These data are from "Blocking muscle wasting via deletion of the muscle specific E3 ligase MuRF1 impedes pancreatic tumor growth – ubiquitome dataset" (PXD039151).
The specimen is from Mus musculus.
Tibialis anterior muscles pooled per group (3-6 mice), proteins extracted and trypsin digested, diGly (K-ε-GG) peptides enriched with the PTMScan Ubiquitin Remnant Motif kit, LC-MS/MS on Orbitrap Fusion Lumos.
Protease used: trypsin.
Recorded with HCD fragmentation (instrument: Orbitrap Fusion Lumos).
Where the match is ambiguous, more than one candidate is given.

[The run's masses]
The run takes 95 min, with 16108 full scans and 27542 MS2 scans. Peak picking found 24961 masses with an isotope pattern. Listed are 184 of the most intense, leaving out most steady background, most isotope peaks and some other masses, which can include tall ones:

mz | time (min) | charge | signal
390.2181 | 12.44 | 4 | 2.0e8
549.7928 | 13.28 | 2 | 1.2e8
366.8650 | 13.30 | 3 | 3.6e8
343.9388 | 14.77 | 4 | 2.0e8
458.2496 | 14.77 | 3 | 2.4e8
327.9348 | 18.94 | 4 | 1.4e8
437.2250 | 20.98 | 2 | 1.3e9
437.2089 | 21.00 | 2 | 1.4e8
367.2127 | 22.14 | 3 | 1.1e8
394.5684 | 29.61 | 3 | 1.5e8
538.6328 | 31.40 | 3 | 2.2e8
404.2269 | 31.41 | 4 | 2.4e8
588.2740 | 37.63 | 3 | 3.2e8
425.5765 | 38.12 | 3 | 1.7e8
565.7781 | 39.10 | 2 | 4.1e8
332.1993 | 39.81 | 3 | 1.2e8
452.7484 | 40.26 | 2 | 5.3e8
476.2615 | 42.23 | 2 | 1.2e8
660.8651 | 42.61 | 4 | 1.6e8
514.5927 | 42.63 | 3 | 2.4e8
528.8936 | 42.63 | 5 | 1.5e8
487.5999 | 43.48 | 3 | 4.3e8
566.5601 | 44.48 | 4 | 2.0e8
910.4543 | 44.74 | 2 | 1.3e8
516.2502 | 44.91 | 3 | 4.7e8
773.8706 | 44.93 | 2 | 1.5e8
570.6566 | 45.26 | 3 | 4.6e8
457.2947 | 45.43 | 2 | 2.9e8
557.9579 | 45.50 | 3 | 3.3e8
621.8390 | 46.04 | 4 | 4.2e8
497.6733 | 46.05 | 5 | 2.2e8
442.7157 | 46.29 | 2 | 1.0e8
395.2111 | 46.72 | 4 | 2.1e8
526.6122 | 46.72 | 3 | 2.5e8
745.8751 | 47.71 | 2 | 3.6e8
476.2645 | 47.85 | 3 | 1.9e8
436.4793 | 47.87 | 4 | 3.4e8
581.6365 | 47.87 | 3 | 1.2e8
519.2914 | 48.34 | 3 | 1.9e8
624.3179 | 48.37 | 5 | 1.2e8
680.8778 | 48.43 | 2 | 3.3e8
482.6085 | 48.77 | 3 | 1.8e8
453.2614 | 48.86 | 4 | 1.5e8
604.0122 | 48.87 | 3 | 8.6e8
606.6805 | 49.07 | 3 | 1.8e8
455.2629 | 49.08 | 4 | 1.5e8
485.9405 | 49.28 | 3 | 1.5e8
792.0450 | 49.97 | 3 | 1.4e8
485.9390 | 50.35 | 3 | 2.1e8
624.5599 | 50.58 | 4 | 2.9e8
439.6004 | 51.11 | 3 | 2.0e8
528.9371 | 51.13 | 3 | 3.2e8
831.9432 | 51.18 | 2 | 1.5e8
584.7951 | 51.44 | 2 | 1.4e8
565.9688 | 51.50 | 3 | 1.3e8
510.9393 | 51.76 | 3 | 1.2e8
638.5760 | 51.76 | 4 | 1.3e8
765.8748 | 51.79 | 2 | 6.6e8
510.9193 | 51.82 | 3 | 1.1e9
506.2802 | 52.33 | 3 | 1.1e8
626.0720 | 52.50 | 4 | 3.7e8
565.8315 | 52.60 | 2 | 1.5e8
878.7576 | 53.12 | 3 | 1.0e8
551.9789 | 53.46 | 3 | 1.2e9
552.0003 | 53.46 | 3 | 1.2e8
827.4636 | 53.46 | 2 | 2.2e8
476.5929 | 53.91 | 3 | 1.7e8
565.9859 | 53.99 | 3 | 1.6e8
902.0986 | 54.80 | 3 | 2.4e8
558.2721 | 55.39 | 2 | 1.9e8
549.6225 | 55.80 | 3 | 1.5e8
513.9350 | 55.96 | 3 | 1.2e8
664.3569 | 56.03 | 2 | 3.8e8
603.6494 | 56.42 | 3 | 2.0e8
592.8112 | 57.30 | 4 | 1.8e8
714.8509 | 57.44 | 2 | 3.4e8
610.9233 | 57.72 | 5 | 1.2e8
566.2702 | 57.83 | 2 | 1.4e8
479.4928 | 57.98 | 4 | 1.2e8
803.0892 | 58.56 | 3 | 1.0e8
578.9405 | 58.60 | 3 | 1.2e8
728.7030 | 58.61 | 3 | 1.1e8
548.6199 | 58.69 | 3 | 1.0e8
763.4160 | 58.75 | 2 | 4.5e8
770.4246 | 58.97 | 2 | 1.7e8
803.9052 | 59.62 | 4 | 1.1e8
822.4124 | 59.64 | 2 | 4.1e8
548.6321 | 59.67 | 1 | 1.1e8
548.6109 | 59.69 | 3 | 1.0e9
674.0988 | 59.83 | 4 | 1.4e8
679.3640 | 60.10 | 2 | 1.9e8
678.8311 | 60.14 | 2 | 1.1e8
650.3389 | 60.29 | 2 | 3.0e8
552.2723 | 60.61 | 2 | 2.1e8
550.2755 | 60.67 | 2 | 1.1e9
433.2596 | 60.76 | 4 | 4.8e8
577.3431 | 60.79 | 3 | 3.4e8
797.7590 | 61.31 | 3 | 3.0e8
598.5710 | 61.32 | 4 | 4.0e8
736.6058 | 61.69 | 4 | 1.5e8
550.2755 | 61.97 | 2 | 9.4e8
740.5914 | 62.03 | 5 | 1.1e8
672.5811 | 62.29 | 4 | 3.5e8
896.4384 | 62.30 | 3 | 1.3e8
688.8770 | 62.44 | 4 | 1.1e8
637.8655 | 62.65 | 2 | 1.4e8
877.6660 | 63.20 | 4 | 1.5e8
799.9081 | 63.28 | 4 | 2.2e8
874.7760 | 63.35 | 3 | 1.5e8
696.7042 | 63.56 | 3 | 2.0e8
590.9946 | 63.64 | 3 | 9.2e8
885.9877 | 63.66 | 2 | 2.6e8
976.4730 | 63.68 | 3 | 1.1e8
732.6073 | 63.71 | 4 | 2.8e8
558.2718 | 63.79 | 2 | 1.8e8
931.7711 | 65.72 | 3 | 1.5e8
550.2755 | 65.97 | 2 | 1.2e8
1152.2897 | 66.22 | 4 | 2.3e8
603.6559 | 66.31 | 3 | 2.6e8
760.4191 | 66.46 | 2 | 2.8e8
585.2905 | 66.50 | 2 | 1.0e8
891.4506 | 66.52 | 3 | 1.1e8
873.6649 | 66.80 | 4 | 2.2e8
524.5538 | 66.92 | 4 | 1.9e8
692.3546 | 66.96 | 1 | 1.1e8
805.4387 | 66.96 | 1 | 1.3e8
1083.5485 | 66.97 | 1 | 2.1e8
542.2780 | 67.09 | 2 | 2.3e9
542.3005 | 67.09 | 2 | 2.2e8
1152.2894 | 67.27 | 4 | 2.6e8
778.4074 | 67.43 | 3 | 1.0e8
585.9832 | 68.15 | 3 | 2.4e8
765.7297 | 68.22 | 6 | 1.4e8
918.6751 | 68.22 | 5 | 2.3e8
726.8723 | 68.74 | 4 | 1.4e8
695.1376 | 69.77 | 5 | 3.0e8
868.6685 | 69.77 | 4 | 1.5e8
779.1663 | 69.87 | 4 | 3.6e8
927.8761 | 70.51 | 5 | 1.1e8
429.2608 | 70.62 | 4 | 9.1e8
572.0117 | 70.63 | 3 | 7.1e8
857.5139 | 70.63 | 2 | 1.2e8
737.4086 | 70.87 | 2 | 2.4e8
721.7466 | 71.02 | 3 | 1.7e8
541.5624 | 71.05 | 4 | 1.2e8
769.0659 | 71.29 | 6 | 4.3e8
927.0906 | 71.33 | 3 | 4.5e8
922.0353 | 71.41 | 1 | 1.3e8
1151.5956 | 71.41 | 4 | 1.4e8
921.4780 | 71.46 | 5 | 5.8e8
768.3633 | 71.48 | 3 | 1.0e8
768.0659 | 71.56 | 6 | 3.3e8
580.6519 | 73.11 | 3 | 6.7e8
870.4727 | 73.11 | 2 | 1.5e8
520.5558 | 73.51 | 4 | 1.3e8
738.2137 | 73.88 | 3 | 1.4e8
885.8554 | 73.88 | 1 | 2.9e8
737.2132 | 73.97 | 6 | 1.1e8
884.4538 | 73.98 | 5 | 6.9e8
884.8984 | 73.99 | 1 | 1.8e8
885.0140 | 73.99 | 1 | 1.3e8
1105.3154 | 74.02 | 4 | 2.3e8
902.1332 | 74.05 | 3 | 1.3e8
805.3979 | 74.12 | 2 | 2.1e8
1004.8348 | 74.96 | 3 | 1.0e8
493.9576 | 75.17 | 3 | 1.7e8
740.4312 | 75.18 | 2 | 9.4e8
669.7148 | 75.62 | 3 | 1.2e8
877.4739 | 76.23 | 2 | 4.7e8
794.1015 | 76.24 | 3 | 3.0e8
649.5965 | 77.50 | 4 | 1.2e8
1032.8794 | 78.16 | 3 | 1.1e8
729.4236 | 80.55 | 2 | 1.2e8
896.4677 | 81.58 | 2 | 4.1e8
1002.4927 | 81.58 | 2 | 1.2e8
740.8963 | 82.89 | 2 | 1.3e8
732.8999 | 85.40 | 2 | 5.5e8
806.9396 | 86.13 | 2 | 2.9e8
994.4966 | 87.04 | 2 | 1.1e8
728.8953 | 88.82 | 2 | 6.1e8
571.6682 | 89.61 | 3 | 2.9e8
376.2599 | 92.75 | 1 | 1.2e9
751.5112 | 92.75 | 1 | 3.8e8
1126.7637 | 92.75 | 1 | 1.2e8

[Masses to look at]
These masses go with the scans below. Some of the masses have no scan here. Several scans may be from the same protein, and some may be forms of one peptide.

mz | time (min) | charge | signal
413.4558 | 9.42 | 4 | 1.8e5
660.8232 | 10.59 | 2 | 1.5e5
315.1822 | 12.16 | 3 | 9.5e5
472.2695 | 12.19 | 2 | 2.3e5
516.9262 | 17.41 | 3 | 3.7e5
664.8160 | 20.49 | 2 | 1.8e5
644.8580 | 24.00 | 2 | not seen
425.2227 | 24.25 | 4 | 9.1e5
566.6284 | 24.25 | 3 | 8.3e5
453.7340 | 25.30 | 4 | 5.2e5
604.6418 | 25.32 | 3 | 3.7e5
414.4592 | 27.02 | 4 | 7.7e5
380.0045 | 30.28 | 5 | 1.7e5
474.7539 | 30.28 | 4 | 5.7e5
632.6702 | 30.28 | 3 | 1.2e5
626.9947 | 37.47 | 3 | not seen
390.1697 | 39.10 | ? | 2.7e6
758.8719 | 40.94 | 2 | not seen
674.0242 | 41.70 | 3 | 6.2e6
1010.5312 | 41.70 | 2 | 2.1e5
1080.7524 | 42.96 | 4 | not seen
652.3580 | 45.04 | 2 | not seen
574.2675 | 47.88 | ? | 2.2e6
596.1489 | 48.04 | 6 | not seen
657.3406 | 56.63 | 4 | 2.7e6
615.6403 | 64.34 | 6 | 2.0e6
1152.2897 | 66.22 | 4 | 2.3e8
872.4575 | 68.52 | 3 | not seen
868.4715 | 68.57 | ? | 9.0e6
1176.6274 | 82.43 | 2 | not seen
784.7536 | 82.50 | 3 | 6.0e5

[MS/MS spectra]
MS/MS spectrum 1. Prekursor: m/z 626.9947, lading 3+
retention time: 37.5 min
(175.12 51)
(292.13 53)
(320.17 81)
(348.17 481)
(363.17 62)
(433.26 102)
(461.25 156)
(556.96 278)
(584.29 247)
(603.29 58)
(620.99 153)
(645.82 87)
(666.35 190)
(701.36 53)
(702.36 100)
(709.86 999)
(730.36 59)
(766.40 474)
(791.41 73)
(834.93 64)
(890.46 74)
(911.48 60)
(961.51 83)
Possible identities:
#1 (pyro)-QVHISGIRDSEEERIK | 90%
Protein: Myomesin-1 (Myom1, Q62234)
Annotated peaks: [(320.17, "a3"), (348.17, "b3"), (433.26, "a4"), (461.25, "b4"), (556.96, "y14+++"), (603.29, "b11++"), (620.99, "precursor-H2O+++"), (666.35, "y11++"), (701.36, "b7-NH3"), (709.86, "y12++"), (766.40, "y13++"), (834.93, "y14++"), (890.46, "y7")]

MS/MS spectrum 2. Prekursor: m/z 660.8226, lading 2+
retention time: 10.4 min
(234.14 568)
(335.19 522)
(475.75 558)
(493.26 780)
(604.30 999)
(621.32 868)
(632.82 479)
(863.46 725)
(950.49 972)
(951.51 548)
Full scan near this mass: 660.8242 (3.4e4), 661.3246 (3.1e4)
Possible identities:
#1 (pyro)-QSTASK(gg)QSATSK | 99%
Protein: Myomesin-1 (Myom1, Q62234)
Annotated peaks: [(234.14, "y2"), (335.19, "y3"), (475.75, "y8++"), (493.26, "y5"), (604.30, "y6-NH3"), (621.32, "y6"), (863.46, "y7"), (950.49, "y8")]

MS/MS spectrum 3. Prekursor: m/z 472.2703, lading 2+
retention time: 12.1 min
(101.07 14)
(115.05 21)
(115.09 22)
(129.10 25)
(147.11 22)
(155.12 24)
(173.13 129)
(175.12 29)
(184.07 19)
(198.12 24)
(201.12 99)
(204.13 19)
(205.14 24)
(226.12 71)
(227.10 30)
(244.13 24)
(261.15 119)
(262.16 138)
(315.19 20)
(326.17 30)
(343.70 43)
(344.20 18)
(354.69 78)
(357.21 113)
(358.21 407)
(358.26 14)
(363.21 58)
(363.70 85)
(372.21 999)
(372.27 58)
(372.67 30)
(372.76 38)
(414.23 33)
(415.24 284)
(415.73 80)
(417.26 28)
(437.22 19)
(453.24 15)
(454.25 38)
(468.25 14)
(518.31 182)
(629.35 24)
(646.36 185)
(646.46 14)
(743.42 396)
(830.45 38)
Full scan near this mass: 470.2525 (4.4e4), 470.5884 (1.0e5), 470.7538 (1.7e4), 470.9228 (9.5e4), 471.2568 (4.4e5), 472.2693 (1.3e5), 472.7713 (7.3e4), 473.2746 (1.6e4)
Possible identities:
#1 LSPQTK(gg)R | 99%
Protein: Myomesin-1 (Myom1, Q62234)
Annotated peaks: [(101.07, "Imm-Q"), (173.13, "a2"), (175.12, "y1"), (198.12, "internal-PQ-CO"), (201.12, "b2"), (226.12, "internal-PQ"), (363.21, "y5-H2O++"), (363.70, "y5-NH3++"), (372.21, "y5++"), (415.73, "y6++"), (417.26, "y2"), (518.31, "y3"), (629.35, "y4-NH3"), (646.36, "y4"), (743.42, "y5"), (830.45, "y6")]

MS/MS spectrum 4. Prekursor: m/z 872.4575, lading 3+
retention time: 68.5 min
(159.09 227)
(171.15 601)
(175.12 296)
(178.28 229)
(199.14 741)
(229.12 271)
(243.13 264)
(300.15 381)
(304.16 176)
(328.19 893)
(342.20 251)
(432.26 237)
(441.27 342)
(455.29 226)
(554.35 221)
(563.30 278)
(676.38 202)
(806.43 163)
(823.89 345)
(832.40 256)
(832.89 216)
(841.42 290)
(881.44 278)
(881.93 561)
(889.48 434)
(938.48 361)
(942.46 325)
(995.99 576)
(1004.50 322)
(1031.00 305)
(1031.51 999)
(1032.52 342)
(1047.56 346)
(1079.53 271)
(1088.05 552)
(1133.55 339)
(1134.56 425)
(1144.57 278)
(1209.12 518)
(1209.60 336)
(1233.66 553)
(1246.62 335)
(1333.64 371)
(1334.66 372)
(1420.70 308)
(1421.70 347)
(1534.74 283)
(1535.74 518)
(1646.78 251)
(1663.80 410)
Possible identities:
#1 VVELLADIVQN(deam)SSLEDSQIEKER | 45%
#2 VVELLADIVQ(deam)NSSLEDSQIEKER | 45%
These differ only in where the modification sits.
Protein: Cytochrome b-c1 complex subunit 1, mitochondrial (Uqcrc1, Q9CZ13)
Annotated peaks (best match): [(171.15, "a2"), (175.12, "y1"), (199.14, "b2"), (229.12, "internal-VE"), (243.13, "internal-EL"), (300.15, "internal-LAD"), (304.16, "y2"), (328.19, "b3"), (342.20, "internal-VEL"), (432.26, "y3"), (441.27, "b4"), (455.29, "internal-VELL"), (554.35, "b5"), (823.89, "y14-NH3++"), (832.40, "y14++"), (881.93, "y15++"), (889.48, "y7"), (938.48, "y16++"), (995.99, "y17++"), (1004.50, "y8"), (1031.51, "y18++"), (1079.53, "y19-NH3++"), (1088.05, "y19++"), (1133.55, "y9"), (1134.56, "y9 isotope"), (1144.57, "y20++"), (1209.12, "y21++"), (1246.62, "y10"), (1333.64, "y11"), (1420.70, "y12"), (1421.70, "y12 isotope"), (1535.74, "y13"), (1646.78, "y14-NH3"), (1663.80, "y14")]

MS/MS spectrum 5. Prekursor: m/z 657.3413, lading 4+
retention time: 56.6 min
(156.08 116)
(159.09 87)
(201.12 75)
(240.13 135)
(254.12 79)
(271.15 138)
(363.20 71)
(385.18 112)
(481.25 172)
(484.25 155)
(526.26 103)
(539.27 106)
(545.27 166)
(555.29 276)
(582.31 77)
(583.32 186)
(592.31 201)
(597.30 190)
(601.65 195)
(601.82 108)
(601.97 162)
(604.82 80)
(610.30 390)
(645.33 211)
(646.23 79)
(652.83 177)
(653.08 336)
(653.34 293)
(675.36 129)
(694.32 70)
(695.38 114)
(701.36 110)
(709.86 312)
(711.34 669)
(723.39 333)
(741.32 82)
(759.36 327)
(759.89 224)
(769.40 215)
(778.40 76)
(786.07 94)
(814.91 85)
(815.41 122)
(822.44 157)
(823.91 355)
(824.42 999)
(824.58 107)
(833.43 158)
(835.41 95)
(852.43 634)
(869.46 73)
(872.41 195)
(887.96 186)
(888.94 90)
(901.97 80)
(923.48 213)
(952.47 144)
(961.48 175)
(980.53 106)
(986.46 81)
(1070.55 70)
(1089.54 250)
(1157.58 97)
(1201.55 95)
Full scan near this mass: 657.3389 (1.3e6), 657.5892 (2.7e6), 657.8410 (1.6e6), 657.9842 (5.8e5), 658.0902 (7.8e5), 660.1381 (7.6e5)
Possible identities:
#1 NRPGNALEKEVESIGAHLNAYSTR | 99%
Protein: Cytochrome b-c1 complex subunit 1, mitochondrial (Uqcrc1, Q9CZ13)
Annotated peaks: [(201.12, "internal-SI"), (254.12, "b2-NH3"), (271.15, "b2"), (363.20, "y3"), (481.25, "y8++"), (526.26, "y4"), (539.27, "b5"), (545.27, "y10++"), (555.29, "b10++"), (582.31, "a6"), (592.31, "y16+++"), (597.30, "y5"), (601.65, "b17+++"), (601.82, "y11++"), (604.82, "b11++"), (610.30, "b6"), (645.33, "y12++"), (652.83, "precursor-H2O++++"), (653.08, "precursor-NH3++++"), (653.34, "precursor-NH3++++ isotope"), (694.32, "y6-NH3"), (709.86, "y13++"), (711.34, "y6"), (723.39, "b7"), (769.40, "b14++"), (786.07, "y22+++"), (814.91, "y15-H2O++"), (815.41, "y15-NH3++"), (823.91, "y15++"), (824.42, "y7"), (833.43, "b16++"), (835.41, "b8-NH3"), (852.43, "b8"), (887.96, "y16++"), (901.97, "b17++"), (952.47, "y17++"), (961.48, "y8"), (980.53, "b9"), (1089.54, "y10")]

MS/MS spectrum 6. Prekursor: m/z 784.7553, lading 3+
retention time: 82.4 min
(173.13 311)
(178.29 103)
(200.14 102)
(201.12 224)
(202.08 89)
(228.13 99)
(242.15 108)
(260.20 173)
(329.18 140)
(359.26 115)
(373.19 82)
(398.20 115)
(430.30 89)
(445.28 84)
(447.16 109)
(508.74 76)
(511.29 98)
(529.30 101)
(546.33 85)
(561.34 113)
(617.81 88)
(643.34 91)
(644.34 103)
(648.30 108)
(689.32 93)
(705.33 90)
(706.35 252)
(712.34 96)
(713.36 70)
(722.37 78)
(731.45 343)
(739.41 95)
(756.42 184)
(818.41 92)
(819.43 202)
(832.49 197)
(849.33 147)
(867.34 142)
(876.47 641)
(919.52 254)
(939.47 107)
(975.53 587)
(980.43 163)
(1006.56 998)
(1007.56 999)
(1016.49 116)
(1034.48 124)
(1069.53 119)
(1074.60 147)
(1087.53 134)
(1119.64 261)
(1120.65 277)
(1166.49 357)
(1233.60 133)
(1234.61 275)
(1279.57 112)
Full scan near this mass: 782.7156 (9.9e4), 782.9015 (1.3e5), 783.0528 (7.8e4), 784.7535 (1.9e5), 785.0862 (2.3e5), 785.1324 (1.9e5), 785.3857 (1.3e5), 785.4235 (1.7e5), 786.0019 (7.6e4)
Possible identities:
#1 SLQSLNIESNFISSTGLMAVLK | 99%
Protein: Tropomodulin-4 (Tmod4, Q9JLH8)
Annotated peaks: [(173.13, "a2"), (201.12, "b2"), (260.20, "y2"), (329.18, "b3"), (359.26, "y3"), (373.19, "internal-GLMA"), (398.20, "b4-H2O"), (430.30, "y4"), (511.29, "b5-H2O"), (529.30, "b5"), (561.34, "y5"), (643.34, "b6"), (731.45, "y7"), (739.41, "b7-NH3"), (756.42, "b7"), (832.49, "y8"), (919.52, "y9"), (1006.56, "y10"), (1007.56, "y10 isotope"), (1069.53, "b10-NH3"), (1119.64, "y11"), (1233.60, "b11")]

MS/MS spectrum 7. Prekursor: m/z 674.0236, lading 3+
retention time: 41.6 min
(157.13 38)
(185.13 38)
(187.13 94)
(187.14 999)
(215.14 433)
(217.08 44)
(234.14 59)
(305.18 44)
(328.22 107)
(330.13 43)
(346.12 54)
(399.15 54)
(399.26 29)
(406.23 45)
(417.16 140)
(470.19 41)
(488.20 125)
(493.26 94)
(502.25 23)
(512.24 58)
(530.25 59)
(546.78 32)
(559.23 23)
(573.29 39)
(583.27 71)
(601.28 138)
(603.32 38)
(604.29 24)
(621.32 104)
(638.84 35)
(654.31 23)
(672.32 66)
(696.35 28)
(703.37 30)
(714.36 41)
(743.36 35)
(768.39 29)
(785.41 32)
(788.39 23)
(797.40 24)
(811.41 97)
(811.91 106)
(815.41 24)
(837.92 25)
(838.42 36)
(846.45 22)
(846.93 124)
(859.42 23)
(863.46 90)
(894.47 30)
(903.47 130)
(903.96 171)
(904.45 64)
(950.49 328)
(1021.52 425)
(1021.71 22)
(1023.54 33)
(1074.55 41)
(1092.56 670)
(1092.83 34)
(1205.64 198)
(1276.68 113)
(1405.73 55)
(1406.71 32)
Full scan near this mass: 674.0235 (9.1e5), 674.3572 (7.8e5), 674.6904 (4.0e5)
Possible identities:
#1 TLLASEEAIAASK(gg)QSTASK | 99%
Protein: Myomesin-1 (Myom1, Q62234)
Annotated peaks: [(157.13, "internal-LA-CO"), (185.13, "internal-LA"), (187.14, "a2"), (215.14, "b2"), (217.08, "internal-SE"), (234.14, "y2"), (305.18, "y3"), (328.22, "b3"), (330.13, "internal-EEA"), (346.12, "internal-SEE"), (399.26, "b4"), (406.23, "y4"), (417.16, "internal-ASEE"), (493.26, "y5"), (502.25, "y9-H2O++"), (546.78, "y10++"), (603.32, "y11++"), (604.29, "y6-NH3"), (621.32, "y6"), (638.84, "y12++"), (703.37, "y13++"), (797.40, "b8-H2O"), (811.41, "y15++"), (811.91, "y15++ isotope"), (815.41, "b8"), (837.92, "y16-H2O++"), (838.42, "y16-NH3++"), (846.93, "y16++"), (863.46, "y7"), (894.47, "y17-H2O++"), (903.47, "y17++"), (903.96, "y17++ isotope"), (950.49, "y8"), (1021.52, "y9"), (1074.55, "y10-H2O"), (1092.56, "y10"), (1205.64, "y11"), (1276.68, "y12"), (1405.73, "y13")]

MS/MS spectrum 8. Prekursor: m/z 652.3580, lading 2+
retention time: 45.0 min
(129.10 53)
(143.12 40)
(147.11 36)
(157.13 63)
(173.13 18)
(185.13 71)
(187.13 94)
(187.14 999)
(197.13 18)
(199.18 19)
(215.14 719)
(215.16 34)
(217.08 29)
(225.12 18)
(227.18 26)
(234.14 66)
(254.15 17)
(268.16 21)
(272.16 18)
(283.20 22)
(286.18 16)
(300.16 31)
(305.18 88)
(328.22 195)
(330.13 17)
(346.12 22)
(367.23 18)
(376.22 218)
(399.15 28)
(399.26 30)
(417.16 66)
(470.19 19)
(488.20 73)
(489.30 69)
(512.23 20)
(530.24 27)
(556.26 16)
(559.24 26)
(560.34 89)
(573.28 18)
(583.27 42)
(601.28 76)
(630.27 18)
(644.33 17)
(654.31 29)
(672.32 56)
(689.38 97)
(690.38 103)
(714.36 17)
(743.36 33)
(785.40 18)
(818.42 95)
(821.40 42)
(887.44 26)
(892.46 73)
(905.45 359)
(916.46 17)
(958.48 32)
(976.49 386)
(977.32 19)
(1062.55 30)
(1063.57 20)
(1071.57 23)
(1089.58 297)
Relative to scan 7, the neutral mass is about 716.35 Da lighter. Recurring here: that scan's b2, b3, b4, y2 and y3. Moved by the same mass: scan 7's y7 to 147.11 (y1 here), y10 to 376.22 (y4 here), y11 to 489.30 (y5 here), y12 to 560.34 (y6 here), y13 to 689.38 (y7 here).
Possible identities:
#1 TLLASEEAIAASK | 99%
Protein: Myomesin-1 (Myom1, Q62234)
Annotated peaks: [(129.10, "y1-H2O"), (147.11, "y1"), (157.13, "internal-LA-CO"), (185.13, "internal-LA"), (187.14, "a2"), (197.13, "b2-H2O"), (199.18, "internal-LL-CO"), (215.14, "b2"), (217.08, "internal-SE"), (227.18, "internal-LL"), (234.14, "y2"), (272.16, "y6-NH3++"), (305.18, "y3"), (328.22, "b3"), (330.13, "internal-EEA"), (346.12, "internal-SEE"), (376.22, "y4"), (399.26, "b4"), (417.16, "internal-ASEE"), (489.30, "y5"), (560.34, "y6"), (689.38, "y7"), (818.42, "y8"), (887.44, "y9-H2O"), (905.45, "y9"), (958.48, "y10-H2O"), (976.49, "y10"), (1071.57, "y11-H2O"), (1089.58, "y11")]

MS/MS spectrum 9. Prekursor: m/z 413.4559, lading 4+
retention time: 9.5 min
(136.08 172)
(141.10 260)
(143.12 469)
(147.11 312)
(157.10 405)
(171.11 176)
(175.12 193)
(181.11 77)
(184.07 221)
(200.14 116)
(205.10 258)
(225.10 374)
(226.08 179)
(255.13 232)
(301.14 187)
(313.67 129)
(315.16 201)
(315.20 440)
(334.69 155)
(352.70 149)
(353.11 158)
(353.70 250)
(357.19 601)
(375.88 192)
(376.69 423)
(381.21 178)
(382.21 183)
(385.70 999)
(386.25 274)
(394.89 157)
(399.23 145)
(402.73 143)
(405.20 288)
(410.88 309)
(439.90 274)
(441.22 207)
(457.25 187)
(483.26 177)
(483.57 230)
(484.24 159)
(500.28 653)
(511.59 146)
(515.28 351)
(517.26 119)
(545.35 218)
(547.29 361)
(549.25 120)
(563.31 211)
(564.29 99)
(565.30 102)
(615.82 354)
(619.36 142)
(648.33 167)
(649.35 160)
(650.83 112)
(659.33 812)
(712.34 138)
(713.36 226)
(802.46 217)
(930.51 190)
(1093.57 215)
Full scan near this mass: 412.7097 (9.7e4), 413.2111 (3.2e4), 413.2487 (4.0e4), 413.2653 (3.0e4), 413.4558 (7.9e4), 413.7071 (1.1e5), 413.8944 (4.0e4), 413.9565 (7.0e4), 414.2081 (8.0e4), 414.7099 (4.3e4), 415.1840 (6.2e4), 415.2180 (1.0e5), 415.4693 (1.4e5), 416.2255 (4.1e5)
Possible identities:
#1 TTMSHYQQEKK(gg)R | 50%
#2 TTMSHYQQEK(gg)KR | 45%
These differ only in where the modification sits.
Protein: Myomesin-1 (Myom1, Q62234)
Annotated peaks (best match): [(136.08, "Imm-Y"), (175.12, "y1"), (410.88, "y8+++"), (439.90, "y9+++"), (457.25, "y6-NH3++"), (483.57, "y10+++"), (500.28, "internal-EKK(gg)"), (517.26, "y11+++"), (545.35, "y3"), (547.29, "y7++"), (615.82, "y8++"), (650.83, "y9-NH3++"), (659.33, "y9++"), (802.46, "y5"), (930.51, "y6"), (1093.57, "y7")]

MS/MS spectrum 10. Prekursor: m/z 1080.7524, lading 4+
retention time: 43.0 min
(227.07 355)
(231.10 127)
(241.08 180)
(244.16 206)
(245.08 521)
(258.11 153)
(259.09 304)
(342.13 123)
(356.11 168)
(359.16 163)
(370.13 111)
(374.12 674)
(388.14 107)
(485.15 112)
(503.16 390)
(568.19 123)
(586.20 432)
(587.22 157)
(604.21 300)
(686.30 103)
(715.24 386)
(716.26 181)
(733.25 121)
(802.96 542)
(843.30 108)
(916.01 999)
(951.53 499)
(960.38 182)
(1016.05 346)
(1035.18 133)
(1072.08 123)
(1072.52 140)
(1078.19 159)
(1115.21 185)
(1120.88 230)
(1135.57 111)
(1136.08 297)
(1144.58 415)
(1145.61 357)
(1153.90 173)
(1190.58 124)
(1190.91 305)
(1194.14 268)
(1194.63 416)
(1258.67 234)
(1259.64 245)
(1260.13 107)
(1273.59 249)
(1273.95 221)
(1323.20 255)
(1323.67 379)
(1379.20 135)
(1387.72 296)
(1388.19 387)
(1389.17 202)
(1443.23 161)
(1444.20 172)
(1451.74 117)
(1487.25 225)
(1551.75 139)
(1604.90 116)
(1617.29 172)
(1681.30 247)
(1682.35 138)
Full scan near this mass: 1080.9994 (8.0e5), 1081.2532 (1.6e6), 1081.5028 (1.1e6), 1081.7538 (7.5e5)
Possible identities:
#1 (ac)-SDEETEQVEEEAQEEEVQEEAPEPEEKPRPK(gg)LTAPK | 60%
#2 (ac)-SDEETEQVEEEAQEEEVQEEAPEPEEK(gg)PRPKLTAPK | 35%
These differ only in where the modification sits.
Protein: Isoform B3e17 of Troponin T, fast skeletal muscle (Tnnt3, Q9QZ47-10)
Annotated peaks (best match): [(227.07, "b2-H2O"), (231.10, "internal-ET"), (241.08, "internal-EE-H2O"), (244.16, "y2"), (245.08, "b2"), (258.11, "internal-EQ"), (259.09, "internal-EE"), (356.11, "b3-H2O"), (359.16, "internal-TEQ"), (370.13, "internal-EEE-H2O"), (374.12, "b3"), (388.14, "internal-EEE"), (485.15, "b4-H2O"), (503.16, "b4"), (586.20, "b5-H2O"), (604.21, "b5"), (715.24, "b6-H2O"), (733.25, "b6"), (802.96, "y13++"), (843.30, "b7-H2O"), (916.01, "y15++"), (951.53, "y16++"), (960.38, "b8"), (1016.05, "y17++"), (1120.88, "y28+++"), (1135.57, "y19-H2O++"), (1136.08, "y19-NH3++"), (1144.58, "y19++"), (1153.90, "y29+++"), (1194.14, "y20++"), (1258.67, "y21++"), (1323.20, "y22++"), (1379.20, "y23-NH3++"), (1387.72, "y23++"), (1443.23, "y24-NH3++"), (1451.74, "y24++"), (1487.25, "y25++"), (1551.75, "y26++"), (1604.90, "y13")]

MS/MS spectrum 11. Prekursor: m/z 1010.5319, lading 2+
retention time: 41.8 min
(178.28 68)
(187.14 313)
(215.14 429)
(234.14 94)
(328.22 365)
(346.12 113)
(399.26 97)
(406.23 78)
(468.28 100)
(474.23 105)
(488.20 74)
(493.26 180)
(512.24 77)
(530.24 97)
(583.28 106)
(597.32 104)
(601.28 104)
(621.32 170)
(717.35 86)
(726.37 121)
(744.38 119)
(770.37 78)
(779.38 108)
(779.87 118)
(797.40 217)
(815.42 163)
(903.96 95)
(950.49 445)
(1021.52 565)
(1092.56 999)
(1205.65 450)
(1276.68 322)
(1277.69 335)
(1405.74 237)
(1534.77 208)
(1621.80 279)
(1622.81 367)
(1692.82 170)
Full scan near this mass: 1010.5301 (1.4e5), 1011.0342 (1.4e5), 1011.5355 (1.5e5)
The same neutral mass as scan 7, at another charge and at about the same time. Recurring here: scan 7's y5, y6, y8, y9, y10, y11, y12 and y13.
Possible identities:
#1 TLLASEEAIAASK(gg)QSTASK | 99%
Protein: Myomesin-1 (Myom1, Q62234)
Annotated peaks: [(187.14, "a2"), (215.14, "b2"), (234.14, "y2"), (328.22, "b3"), (346.12, "internal-SEE"), (399.26, "b4"), (406.23, "y4"), (468.28, "b5-H2O"), (493.26, "y5"), (597.32, "b6-H2O"), (621.32, "y6"), (726.37, "b7-H2O"), (744.38, "b7"), (797.40, "b8-H2O"), (815.42, "b8"), (950.49, "y8"), (1021.52, "y9"), (1092.56, "y10"), (1205.65, "y11"), (1276.68, "y12"), (1277.69, "y12 isotope"), (1405.74, "y13"), (1534.77, "y14"), (1621.80, "y15"), (1622.81, "y15 isotope"), (1692.82, "y16")]

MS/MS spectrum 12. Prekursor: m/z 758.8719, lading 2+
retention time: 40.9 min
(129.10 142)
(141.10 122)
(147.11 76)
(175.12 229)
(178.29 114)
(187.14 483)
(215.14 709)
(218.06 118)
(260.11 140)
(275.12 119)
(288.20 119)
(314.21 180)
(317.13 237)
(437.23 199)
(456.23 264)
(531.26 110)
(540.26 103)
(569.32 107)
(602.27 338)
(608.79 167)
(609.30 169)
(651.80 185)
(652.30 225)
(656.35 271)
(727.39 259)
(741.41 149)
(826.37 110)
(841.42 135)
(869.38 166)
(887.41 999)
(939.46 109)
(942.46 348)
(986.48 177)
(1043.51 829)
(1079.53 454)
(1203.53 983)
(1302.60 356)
Possible identities:
#1 TLVC(cam)GVC(cam)ASLGSHR | 99%
Protein: Tripartite motif-containing protein 72 (Trim72, Q1XH17)
Annotated peaks: [(175.12, "y1"), (187.14, "a2"), (215.14, "b2"), (218.06, "internal-C(cam)G"), (260.11, "internal-VC(cam)"), (314.21, "b3"), (317.13, "internal-VC(cam)G"), (456.23, "y4"), (531.26, "b5"), (569.32, "y5"), (602.27, "y11++"), (651.80, "y12++"), (652.30, "y12++ isotope"), (656.35, "y6"), (727.39, "y7"), (887.41, "y8"), (986.48, "y9"), (1043.51, "y10"), (1203.53, "y11"), (1302.60, "y12")]

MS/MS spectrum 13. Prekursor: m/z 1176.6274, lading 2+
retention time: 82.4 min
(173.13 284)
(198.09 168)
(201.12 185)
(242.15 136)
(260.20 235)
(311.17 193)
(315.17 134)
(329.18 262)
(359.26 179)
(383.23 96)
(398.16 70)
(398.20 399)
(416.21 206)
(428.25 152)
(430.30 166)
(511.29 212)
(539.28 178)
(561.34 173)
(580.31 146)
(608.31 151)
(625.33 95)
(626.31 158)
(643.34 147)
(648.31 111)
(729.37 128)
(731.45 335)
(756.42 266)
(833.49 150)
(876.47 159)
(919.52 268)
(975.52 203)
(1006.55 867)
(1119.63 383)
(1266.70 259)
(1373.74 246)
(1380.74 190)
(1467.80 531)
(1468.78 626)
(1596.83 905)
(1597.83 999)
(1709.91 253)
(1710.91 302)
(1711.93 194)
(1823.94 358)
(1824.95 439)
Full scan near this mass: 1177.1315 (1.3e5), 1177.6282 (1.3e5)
The same neutral mass as scan 6, at another charge and at about the same time. Recurring here: that scan's y2, y3, y4, y5, y7, y9, y10 and y11.
Possible identities:
#1 SLQSLNIESNFISSTGLMAVLK | 99%
Protein: Tropomodulin-4 (Tmod4, Q9JLH8)
Annotated peaks: [(173.13, "a2"), (201.12, "b2"), (242.15, "internal-LQ"), (260.20, "y2"), (311.17, "b3-H2O"), (315.17, "internal-SLN"), (329.18, "b3"), (359.26, "y3"), (398.20, "b4-H2O"), (416.21, "b4"), (428.25, "internal-SLNI"), (430.30, "y4"), (511.29, "b5-H2O"), (561.34, "y5"), (625.33, "b6-H2O"), (626.31, "b6-NH3"), (643.34, "b6"), (731.45, "y7"), (756.42, "b7"), (919.52, "y9"), (1006.55, "y10"), (1119.63, "y11"), (1266.70, "y12"), (1380.74, "y13"), (1467.80, "y14"), (1596.83, "y15"), (1597.83, "y15 isotope"), (1709.91, "y16"), (1710.91, "y16 isotope"), (1823.94, "y17"), (1824.95, "y17 isotope")]

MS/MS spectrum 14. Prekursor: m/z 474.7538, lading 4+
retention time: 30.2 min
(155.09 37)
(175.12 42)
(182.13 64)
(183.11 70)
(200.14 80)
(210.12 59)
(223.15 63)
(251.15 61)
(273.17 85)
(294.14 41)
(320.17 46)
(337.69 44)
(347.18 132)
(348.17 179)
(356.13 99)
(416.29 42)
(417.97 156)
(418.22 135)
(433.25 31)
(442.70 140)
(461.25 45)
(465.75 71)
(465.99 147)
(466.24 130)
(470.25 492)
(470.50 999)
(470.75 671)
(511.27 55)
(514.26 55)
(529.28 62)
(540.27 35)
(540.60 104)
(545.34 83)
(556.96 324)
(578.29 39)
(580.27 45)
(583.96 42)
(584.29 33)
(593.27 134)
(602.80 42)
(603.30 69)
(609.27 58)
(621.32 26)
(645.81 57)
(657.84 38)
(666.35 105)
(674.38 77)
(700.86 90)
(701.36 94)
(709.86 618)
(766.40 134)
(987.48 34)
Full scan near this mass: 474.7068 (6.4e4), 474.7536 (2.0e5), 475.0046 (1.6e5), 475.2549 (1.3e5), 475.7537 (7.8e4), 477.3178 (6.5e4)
Against scan 1, this peptide measures about 17.02 Da heavier. Recurring here: that scan's y11++, y12++, y13++ and y14+++.
Possible identities:
#1 QVHISGIRDSEEERIK | 99%
Protein: Myomesin-1 (Myom1, Q62234)
Annotated peaks: [(200.14, "a2"), (210.12, "b2-H2O"), (223.15, "internal-HI-CO"), (251.15, "internal-HI"), (273.17, "y4++"), (337.69, "y5++"), (347.18, "b3-H2O"), (348.17, "b3-NH3"), (416.29, "y3"), (417.97, "y14++++"), (418.22, "y14++++ isotope"), (461.25, "b4-NH3"), (470.25, "precursor-H2O++++"), (470.50, "precursor-NH3++++"), (470.75, "precursor-NH3++++ isotope"), (511.27, "y13+++"), (545.34, "y4"), (556.96, "y14+++"), (583.96, "b15+++"), (602.80, "b11-H2O++"), (603.30, "b11-NH3++"), (657.84, "y11-NH3++"), (666.35, "y11++"), (674.38, "y5"), (700.86, "y12-H2O++"), (701.36, "y12-H2O++ isotope"), (709.86, "y12++"), (766.40, "y13++"), (987.48, "y8-H2O")]

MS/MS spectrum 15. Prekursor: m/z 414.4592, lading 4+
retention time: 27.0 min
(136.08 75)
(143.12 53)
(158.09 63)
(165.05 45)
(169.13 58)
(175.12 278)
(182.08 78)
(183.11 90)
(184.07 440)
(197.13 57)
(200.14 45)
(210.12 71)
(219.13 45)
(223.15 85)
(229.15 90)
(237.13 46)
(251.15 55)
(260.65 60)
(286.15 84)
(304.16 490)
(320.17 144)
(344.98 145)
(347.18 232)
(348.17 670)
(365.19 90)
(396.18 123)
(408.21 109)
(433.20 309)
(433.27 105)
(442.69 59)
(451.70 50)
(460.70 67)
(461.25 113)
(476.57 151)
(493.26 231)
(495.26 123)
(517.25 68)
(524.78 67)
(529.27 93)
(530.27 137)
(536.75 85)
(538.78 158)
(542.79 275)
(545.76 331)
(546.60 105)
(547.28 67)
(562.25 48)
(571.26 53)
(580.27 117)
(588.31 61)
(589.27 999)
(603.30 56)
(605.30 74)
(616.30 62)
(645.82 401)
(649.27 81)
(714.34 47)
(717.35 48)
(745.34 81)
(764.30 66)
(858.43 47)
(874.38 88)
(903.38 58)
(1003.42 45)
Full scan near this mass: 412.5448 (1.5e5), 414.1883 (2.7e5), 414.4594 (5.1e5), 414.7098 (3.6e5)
Compared with scan 14, this peptide measures about 241.18 Da lighter. Moved by the same mass, divided by the ion's charge: that scan's y3 to 175.12 (y1 here), y4 to 304.16 (y2 here), y5 to 433.20 (y3 here), y11++ to 545.76 (y9++ here), y12++ to 589.27 (y10++ here).
Possible identities:
#1 QVHISGIRDSEEER | 99%
Protein: Myomesin-1 (Myom1, Q62234)
Annotated peaks: [(158.09, "y1-NH3"), (175.12, "y1"), (200.14, "a2"), (210.12, "b2-H2O"), (223.15, "internal-HI-CO"), (237.13, "internal-VH"), (251.15, "internal-HI"), (286.15, "y2-H2O"), (304.16, "y2"), (347.18, "b3-H2O"), (348.17, "b3-NH3"), (365.19, "b3"), (408.21, "b11+++"), (433.20, "y3"), (451.70, "y7-H2O++"), (460.70, "y7++"), (461.25, "b4-NH3"), (476.57, "y12+++"), (495.26, "b9-NH3++"), (517.25, "y8++"), (536.75, "y9-H2O++"), (538.78, "b10-NH3++"), (545.76, "y9++"), (562.25, "y4"), (580.27, "y10-H2O++"), (589.27, "y10++"), (603.30, "b11-NH3++"), (605.30, "b6-NH3"), (645.82, "y11++"), (649.27, "y5"), (714.34, "y12++"), (764.30, "y6"), (903.38, "y7-NH3")]

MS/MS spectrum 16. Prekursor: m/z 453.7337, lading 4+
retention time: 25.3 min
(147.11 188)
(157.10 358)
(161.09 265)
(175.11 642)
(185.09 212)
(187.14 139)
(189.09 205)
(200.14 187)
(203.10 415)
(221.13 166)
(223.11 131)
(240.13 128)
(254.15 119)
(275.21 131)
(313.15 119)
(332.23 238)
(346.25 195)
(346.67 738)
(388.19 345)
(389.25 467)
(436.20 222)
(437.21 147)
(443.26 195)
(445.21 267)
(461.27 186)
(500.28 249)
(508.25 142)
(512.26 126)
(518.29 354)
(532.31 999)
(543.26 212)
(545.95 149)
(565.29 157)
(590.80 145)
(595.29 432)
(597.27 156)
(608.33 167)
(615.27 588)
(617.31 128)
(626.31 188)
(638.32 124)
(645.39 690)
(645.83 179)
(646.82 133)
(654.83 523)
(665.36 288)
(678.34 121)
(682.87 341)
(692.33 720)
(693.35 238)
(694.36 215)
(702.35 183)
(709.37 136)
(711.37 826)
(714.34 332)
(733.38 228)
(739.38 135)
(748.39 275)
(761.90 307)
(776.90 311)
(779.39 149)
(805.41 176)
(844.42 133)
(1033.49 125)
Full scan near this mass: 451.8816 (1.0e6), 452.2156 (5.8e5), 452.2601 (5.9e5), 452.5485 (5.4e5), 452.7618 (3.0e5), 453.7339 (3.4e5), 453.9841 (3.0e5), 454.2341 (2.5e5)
Possible identities:
#1 TTSTLQREETFEK(gg)K | 95%
Protein: Myomesin-1 (Myom1, Q62234)
Annotated peaks: [(147.11, "y1"), (175.11, "a2"), (185.09, "b2-H2O"), (203.10, "b2"), (389.25, "y2"), (500.28, "y3-H2O"), (518.29, "y3"), (590.80, "y8++"), (645.83, "y9-H2O++"), (654.83, "y9++"), (665.36, "y4"), (711.37, "y10++"), (748.39, "y5-H2O"), (761.90, "y11++"), (805.41, "y12++")]
Probable co-eluting peptide: GGTPSAFDR, 2+, precursor 454.22. Ions: b4 313.15, y3 437.21, y4 508.25, y5 595.29, y6 692.33

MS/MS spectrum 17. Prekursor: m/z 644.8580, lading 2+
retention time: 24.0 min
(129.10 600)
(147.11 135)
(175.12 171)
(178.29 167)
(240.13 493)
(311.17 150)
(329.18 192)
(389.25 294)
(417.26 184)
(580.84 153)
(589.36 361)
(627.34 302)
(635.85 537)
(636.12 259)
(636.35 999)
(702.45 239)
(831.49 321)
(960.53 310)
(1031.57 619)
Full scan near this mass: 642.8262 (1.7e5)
Possible identities:
#1 EKAEELSLK(gg)K | 99%
Protein: Myomesin-1 (Myom1, Q62234)
Annotated peaks: [(129.10, "y1-H2O"), (147.11, "y1"), (240.13, "b2-H2O"), (311.17, "b3-H2O"), (329.18, "b3"), (389.25, "y2"), (589.36, "y4"), (635.85, "precursor-H2O++"), (702.45, "y5"), (831.49, "y6"), (960.53, "y7"), (1031.57, "y8")]

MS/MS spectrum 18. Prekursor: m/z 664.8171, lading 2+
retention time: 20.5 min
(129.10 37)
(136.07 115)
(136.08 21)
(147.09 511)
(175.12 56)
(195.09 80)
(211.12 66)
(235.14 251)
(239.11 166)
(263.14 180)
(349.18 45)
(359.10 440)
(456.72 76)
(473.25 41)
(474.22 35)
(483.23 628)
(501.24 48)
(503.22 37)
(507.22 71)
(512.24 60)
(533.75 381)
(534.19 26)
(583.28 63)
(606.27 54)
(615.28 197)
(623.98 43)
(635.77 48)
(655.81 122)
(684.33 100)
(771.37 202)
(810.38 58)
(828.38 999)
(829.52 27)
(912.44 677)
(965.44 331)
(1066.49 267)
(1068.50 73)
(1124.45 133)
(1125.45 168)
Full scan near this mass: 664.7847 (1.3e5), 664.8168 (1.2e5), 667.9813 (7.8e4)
Possible identities:
#1 VYTHGSTAYSSR | 99%
Protein: Myomesin-1 (Myom1, Q62234)
Annotated peaks: [(136.07, "Imm-Y"), (175.12, "y1"), (195.09, "internal-HG"), (211.12, "internal-TH-CO"), (235.14, "a2"), (239.11, "internal-TH"), (263.14, "b2"), (349.18, "y3"), (473.25, "a4"), (474.22, "y9-H2O++"), (483.23, "y9++"), (501.24, "b4"), (512.24, "y4"), (533.75, "y10++"), (583.28, "y5"), (606.27, "y11-H2O++"), (615.28, "y11++"), (655.81, "precursor-H2O++"), (684.33, "y6"), (771.37, "y7"), (828.38, "y8"), (965.44, "y9"), (1066.49, "y10")]

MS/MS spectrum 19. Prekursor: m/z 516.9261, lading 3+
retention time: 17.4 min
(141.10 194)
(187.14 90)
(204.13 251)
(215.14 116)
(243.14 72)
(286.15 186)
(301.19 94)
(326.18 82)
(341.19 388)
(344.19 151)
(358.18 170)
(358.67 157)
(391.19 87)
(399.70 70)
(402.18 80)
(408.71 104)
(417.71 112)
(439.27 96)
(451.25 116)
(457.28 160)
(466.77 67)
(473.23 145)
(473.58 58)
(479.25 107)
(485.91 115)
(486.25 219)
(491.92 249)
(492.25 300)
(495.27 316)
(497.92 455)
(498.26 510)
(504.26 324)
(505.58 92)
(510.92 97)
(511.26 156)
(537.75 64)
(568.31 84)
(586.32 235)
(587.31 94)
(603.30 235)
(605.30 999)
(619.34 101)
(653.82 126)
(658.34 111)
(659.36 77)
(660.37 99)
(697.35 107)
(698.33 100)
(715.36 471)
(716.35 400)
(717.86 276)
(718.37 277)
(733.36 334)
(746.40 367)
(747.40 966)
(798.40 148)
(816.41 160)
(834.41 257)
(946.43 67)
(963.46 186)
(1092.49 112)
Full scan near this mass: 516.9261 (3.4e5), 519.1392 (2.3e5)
Possible identities:
#1 K(gg)TLEETQTYHGK | 99%
Protein: Myomesin-1 (Myom1, Q62234)
Annotated peaks: [(187.14, "internal-TL-CO"), (204.13, "y2"), (215.14, "internal-TL"), (243.14, "internal-LE"), (326.18, "b2-H2O"), (341.19, "y3"), (344.19, "b2"), (358.18, "b5++"), (358.67, "y6-NH3++"), (399.70, "b6-H2O++"), (402.18, "internal-TYH"), (408.71, "b6++"), (417.71, "y7++"), (439.27, "b3-H2O"), (457.28, "b3"), (504.26, "y4"), (510.92, "precursor-H2O+++"), (511.26, "precursor-NH3+++"), (537.75, "y9-H2O++"), (568.31, "b4-H2O"), (586.32, "b4"), (603.30, "y10++"), (605.30, "y5"), (653.82, "y11++"), (697.35, "b5-H2O"), (698.33, "b5-NH3"), (715.36, "b5"), (716.35, "y6-NH3"), (733.36, "y6"), (798.40, "b6-H2O"), (816.41, "b6"), (834.41, "y7"), (946.43, "y8-NH3"), (963.46, "y8"), (1092.49, "y9")]

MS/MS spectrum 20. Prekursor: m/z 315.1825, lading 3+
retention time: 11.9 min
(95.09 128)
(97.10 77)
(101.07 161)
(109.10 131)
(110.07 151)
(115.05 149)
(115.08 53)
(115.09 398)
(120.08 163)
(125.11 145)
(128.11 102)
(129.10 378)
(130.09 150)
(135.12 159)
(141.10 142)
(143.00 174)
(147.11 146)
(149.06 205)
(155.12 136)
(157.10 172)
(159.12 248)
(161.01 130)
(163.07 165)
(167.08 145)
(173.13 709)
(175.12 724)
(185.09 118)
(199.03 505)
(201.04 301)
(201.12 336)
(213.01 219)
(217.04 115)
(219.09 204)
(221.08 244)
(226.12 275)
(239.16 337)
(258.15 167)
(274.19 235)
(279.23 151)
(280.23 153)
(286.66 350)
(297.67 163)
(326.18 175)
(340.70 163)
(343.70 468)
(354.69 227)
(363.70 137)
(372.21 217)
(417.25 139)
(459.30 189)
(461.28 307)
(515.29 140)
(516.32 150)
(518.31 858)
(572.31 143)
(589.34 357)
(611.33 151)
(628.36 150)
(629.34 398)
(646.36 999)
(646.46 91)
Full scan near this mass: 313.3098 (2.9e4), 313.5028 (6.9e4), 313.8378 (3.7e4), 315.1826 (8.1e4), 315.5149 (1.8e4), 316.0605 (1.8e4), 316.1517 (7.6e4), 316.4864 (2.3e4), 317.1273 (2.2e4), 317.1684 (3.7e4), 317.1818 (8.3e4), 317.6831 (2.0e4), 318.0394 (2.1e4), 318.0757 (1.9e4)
Same neutral mass as scan 3, at another charge and at about the same time. The peaks in common include that scan's b2, y1, y2, y3, y4 and y5++.
Possible identities:
#1 LSPQTK(gg)R | 98%
Protein: Myomesin-1 (Myom1, Q62234)
Annotated peaks: [(101.07, "Imm-Q"), (173.13, "a2"), (175.12, "y1"), (201.12, "b2"), (363.70, "y5-NH3++"), (372.21, "y5++"), (417.25, "y2"), (518.31, "y3"), (628.36, "y4-H2O"), (629.34, "y4-NH3"), (646.36, "y4")]

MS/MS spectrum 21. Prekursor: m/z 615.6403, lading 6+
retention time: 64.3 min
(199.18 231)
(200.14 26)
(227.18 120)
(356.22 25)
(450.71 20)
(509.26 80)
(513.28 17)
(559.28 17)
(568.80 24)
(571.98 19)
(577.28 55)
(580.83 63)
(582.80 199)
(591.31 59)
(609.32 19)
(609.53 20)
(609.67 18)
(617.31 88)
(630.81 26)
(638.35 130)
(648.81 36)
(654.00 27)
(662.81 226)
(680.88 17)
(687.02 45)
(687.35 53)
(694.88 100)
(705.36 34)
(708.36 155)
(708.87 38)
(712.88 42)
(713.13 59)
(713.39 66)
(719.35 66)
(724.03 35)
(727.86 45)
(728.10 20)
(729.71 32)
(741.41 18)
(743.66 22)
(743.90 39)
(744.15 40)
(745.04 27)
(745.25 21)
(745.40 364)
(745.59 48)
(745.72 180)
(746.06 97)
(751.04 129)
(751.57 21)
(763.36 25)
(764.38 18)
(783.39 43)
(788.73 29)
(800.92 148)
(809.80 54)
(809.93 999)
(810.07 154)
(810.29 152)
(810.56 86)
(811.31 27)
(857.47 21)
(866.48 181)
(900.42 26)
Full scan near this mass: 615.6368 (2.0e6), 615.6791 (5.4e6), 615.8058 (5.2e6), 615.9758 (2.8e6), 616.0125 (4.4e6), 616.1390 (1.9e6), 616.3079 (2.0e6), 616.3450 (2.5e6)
Possible identities: unidentified

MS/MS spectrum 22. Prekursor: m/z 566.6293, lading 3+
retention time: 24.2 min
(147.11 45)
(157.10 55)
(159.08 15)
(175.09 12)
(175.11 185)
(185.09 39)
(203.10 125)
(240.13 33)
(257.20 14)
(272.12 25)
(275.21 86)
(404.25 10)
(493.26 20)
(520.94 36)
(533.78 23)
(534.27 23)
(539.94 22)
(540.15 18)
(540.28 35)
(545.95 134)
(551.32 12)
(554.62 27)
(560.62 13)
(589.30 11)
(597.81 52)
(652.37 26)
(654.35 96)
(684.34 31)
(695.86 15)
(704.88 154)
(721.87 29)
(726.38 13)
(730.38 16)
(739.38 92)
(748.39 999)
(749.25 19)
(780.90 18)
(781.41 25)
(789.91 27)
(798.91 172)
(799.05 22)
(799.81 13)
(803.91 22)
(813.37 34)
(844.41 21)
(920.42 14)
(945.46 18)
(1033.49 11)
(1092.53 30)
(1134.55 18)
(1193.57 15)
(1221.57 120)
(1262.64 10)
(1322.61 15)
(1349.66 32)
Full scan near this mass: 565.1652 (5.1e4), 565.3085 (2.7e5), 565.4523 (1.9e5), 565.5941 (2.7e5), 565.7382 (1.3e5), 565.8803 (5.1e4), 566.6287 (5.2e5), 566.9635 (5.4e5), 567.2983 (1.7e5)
Compared with scan 16, this peptide measures about 114.04 Da lighter. The peaks in common include scan 16's b2 and y1. Moved by the same mass, divided by the ion's charge: scan 16's y2 to 275.21, y3 to 404.25, y4 to 551.32, y8++ to 533.78, y9++ to 597.81.
Possible identities:
#1 TTSTLQREETFEKK | 99%
Protein: Myomesin-1 (Myom1, Q62234)
Annotated peaks: [(147.11, "y1"), (175.11, "a2"), (185.09, "b2-H2O"), (203.10, "b2"), (257.20, "y2-H2O"), (272.12, "b3-H2O"), (275.21, "y2"), (404.25, "y3"), (533.78, "y8++"), (551.32, "y4"), (560.62, "precursor-H2O+++"), (589.30, "y9-NH3++"), (597.81, "y9++"), (652.37, "y5"), (654.35, "y10++"), (695.86, "y11-H2O++"), (704.88, "y11++"), (739.38, "y12-H2O++"), (748.39, "y12++"), (781.41, "y6"), (789.91, "y13-H2O++"), (798.91, "y13++")]

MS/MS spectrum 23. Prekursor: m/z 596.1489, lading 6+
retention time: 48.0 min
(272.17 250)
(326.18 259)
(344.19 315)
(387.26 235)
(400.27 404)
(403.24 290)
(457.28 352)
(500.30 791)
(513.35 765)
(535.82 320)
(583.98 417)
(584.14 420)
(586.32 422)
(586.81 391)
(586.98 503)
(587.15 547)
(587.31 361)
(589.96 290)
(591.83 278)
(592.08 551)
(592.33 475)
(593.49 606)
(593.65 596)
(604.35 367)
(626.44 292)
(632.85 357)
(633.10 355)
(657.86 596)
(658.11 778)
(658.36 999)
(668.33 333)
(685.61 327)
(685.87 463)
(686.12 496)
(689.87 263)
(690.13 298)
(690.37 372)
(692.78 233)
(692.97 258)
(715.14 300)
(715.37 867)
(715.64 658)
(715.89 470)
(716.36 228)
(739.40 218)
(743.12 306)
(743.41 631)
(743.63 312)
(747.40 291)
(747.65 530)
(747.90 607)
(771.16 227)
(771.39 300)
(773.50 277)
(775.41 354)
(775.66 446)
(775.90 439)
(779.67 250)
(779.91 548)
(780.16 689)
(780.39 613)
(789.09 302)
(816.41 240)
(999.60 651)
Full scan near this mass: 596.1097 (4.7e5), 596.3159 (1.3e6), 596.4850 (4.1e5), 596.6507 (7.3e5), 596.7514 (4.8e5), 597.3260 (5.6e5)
Against scan 19, the neutral mass is about 2023.09 Da heavier. The peaks in common include that scan's b2, b3, b4 and b6.
Possible identities:
#1 K(gg)TLEETQTYHGKLNEDHLLHAPEFIIKPR | 90%
Protein: Myomesin-1 (Myom1, Q62234)
Annotated peaks: [(272.17, "y2"), (326.18, "b2-H2O"), (344.19, "b2"), (387.26, "y6++"), (400.27, "y3"), (403.24, "y10+++"), (457.28, "b3"), (500.30, "y8++"), (513.35, "y4"), (535.82, "y9++"), (586.32, "b4"), (604.35, "y10++"), (626.44, "y5"), (773.50, "y6"), (816.41, "b6"), (999.60, "y8")]

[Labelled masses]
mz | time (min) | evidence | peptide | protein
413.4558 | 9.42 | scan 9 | TTMSHYQQEKK(gg)R (site uncertain) | Myom1
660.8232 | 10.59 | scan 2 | (pyro)-QSTASK(gg)QSATSK | Myom1
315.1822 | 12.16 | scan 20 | LSPQTK(gg)R | Myom1
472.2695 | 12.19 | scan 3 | LSPQTK(gg)R | Myom1
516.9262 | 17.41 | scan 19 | K(gg)TLEETQTYHGK | Myom1
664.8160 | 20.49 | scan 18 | VYTHGSTAYSSR | Myom1
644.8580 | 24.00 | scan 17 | EKAEELSLK(gg)K | Myom1
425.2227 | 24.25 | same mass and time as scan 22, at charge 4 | TTSTLQREETFEKK | Myom1
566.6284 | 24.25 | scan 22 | TTSTLQREETFEKK | Myom1
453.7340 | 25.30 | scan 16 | TTSTLQREETFEK(gg)K | Myom1
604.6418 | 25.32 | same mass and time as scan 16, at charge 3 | TTSTLQREETFEK(gg)K | Myom1
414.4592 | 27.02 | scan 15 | QVHISGIRDSEEER | Myom1
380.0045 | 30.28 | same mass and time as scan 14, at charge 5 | QVHISGIRDSEEERIK | Myom1
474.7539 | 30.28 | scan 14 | QVHISGIRDSEEERIK | Myom1
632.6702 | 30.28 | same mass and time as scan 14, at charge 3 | QVHISGIRDSEEERIK | Myom1
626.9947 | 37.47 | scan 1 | (pyro)-QVHISGIRDSEEERIK | Myom1
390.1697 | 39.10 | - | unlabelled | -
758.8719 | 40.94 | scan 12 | TLVC(cam)GVC(cam)ASLGSHR | Trim72
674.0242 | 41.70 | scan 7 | TLLASEEAIAASK(gg)QSTASK | Myom1
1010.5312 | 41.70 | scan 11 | TLLASEEAIAASK(gg)QSTASK | Myom1
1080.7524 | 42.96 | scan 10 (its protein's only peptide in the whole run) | (ac)-SDEETEQVEEEAQEEEVQEEAPEPEEKPRPK(gg)LTAPK (site uncertain) | Tnnt3 (rests on one peptide)
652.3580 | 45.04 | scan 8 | TLLASEEAIAASK | Myom1
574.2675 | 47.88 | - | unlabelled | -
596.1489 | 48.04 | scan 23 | K(gg)TLEETQTYHGKLNEDHLLHAPEFIIKPR | Myom1
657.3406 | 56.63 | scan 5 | NRPGNALEKEVESIGAHLNAYSTR | Uqcrc1
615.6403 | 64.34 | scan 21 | unlabelled | -
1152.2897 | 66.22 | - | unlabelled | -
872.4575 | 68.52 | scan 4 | VVELLADIVQN(deam)SSLEDSQIEKER (site uncertain) | Uqcrc1
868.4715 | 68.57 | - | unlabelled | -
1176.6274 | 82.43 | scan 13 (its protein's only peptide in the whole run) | SLQSLNIESNFISSTGLMAVLK | Tmod4 (rests on one peptide)
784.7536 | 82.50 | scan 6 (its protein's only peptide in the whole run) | SLQSLNIESNFISSTGLMAVLK | Tmod4 (rests on one peptide)

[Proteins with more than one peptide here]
- Scans 1, 2, 3, 7, 8, 9, 11, 14, 15, 16, 17, 18, 19, 20, 22 and 23: 12 peptides of Myomesin-1 (Myom1, Q62234). These scans cover residues 24-35, 38-49, 123-129, 156-171, 181-205, 207-220 and 228-265 of its 1667 residues.
- Scans 4 and 5: 2 peptides of Cytochrome b-c1 complex subunit 1, mitochondrial (Uqcrc1, Q9CZ13). These scans cover residues 103-126 and 143-165 of its 480 residues.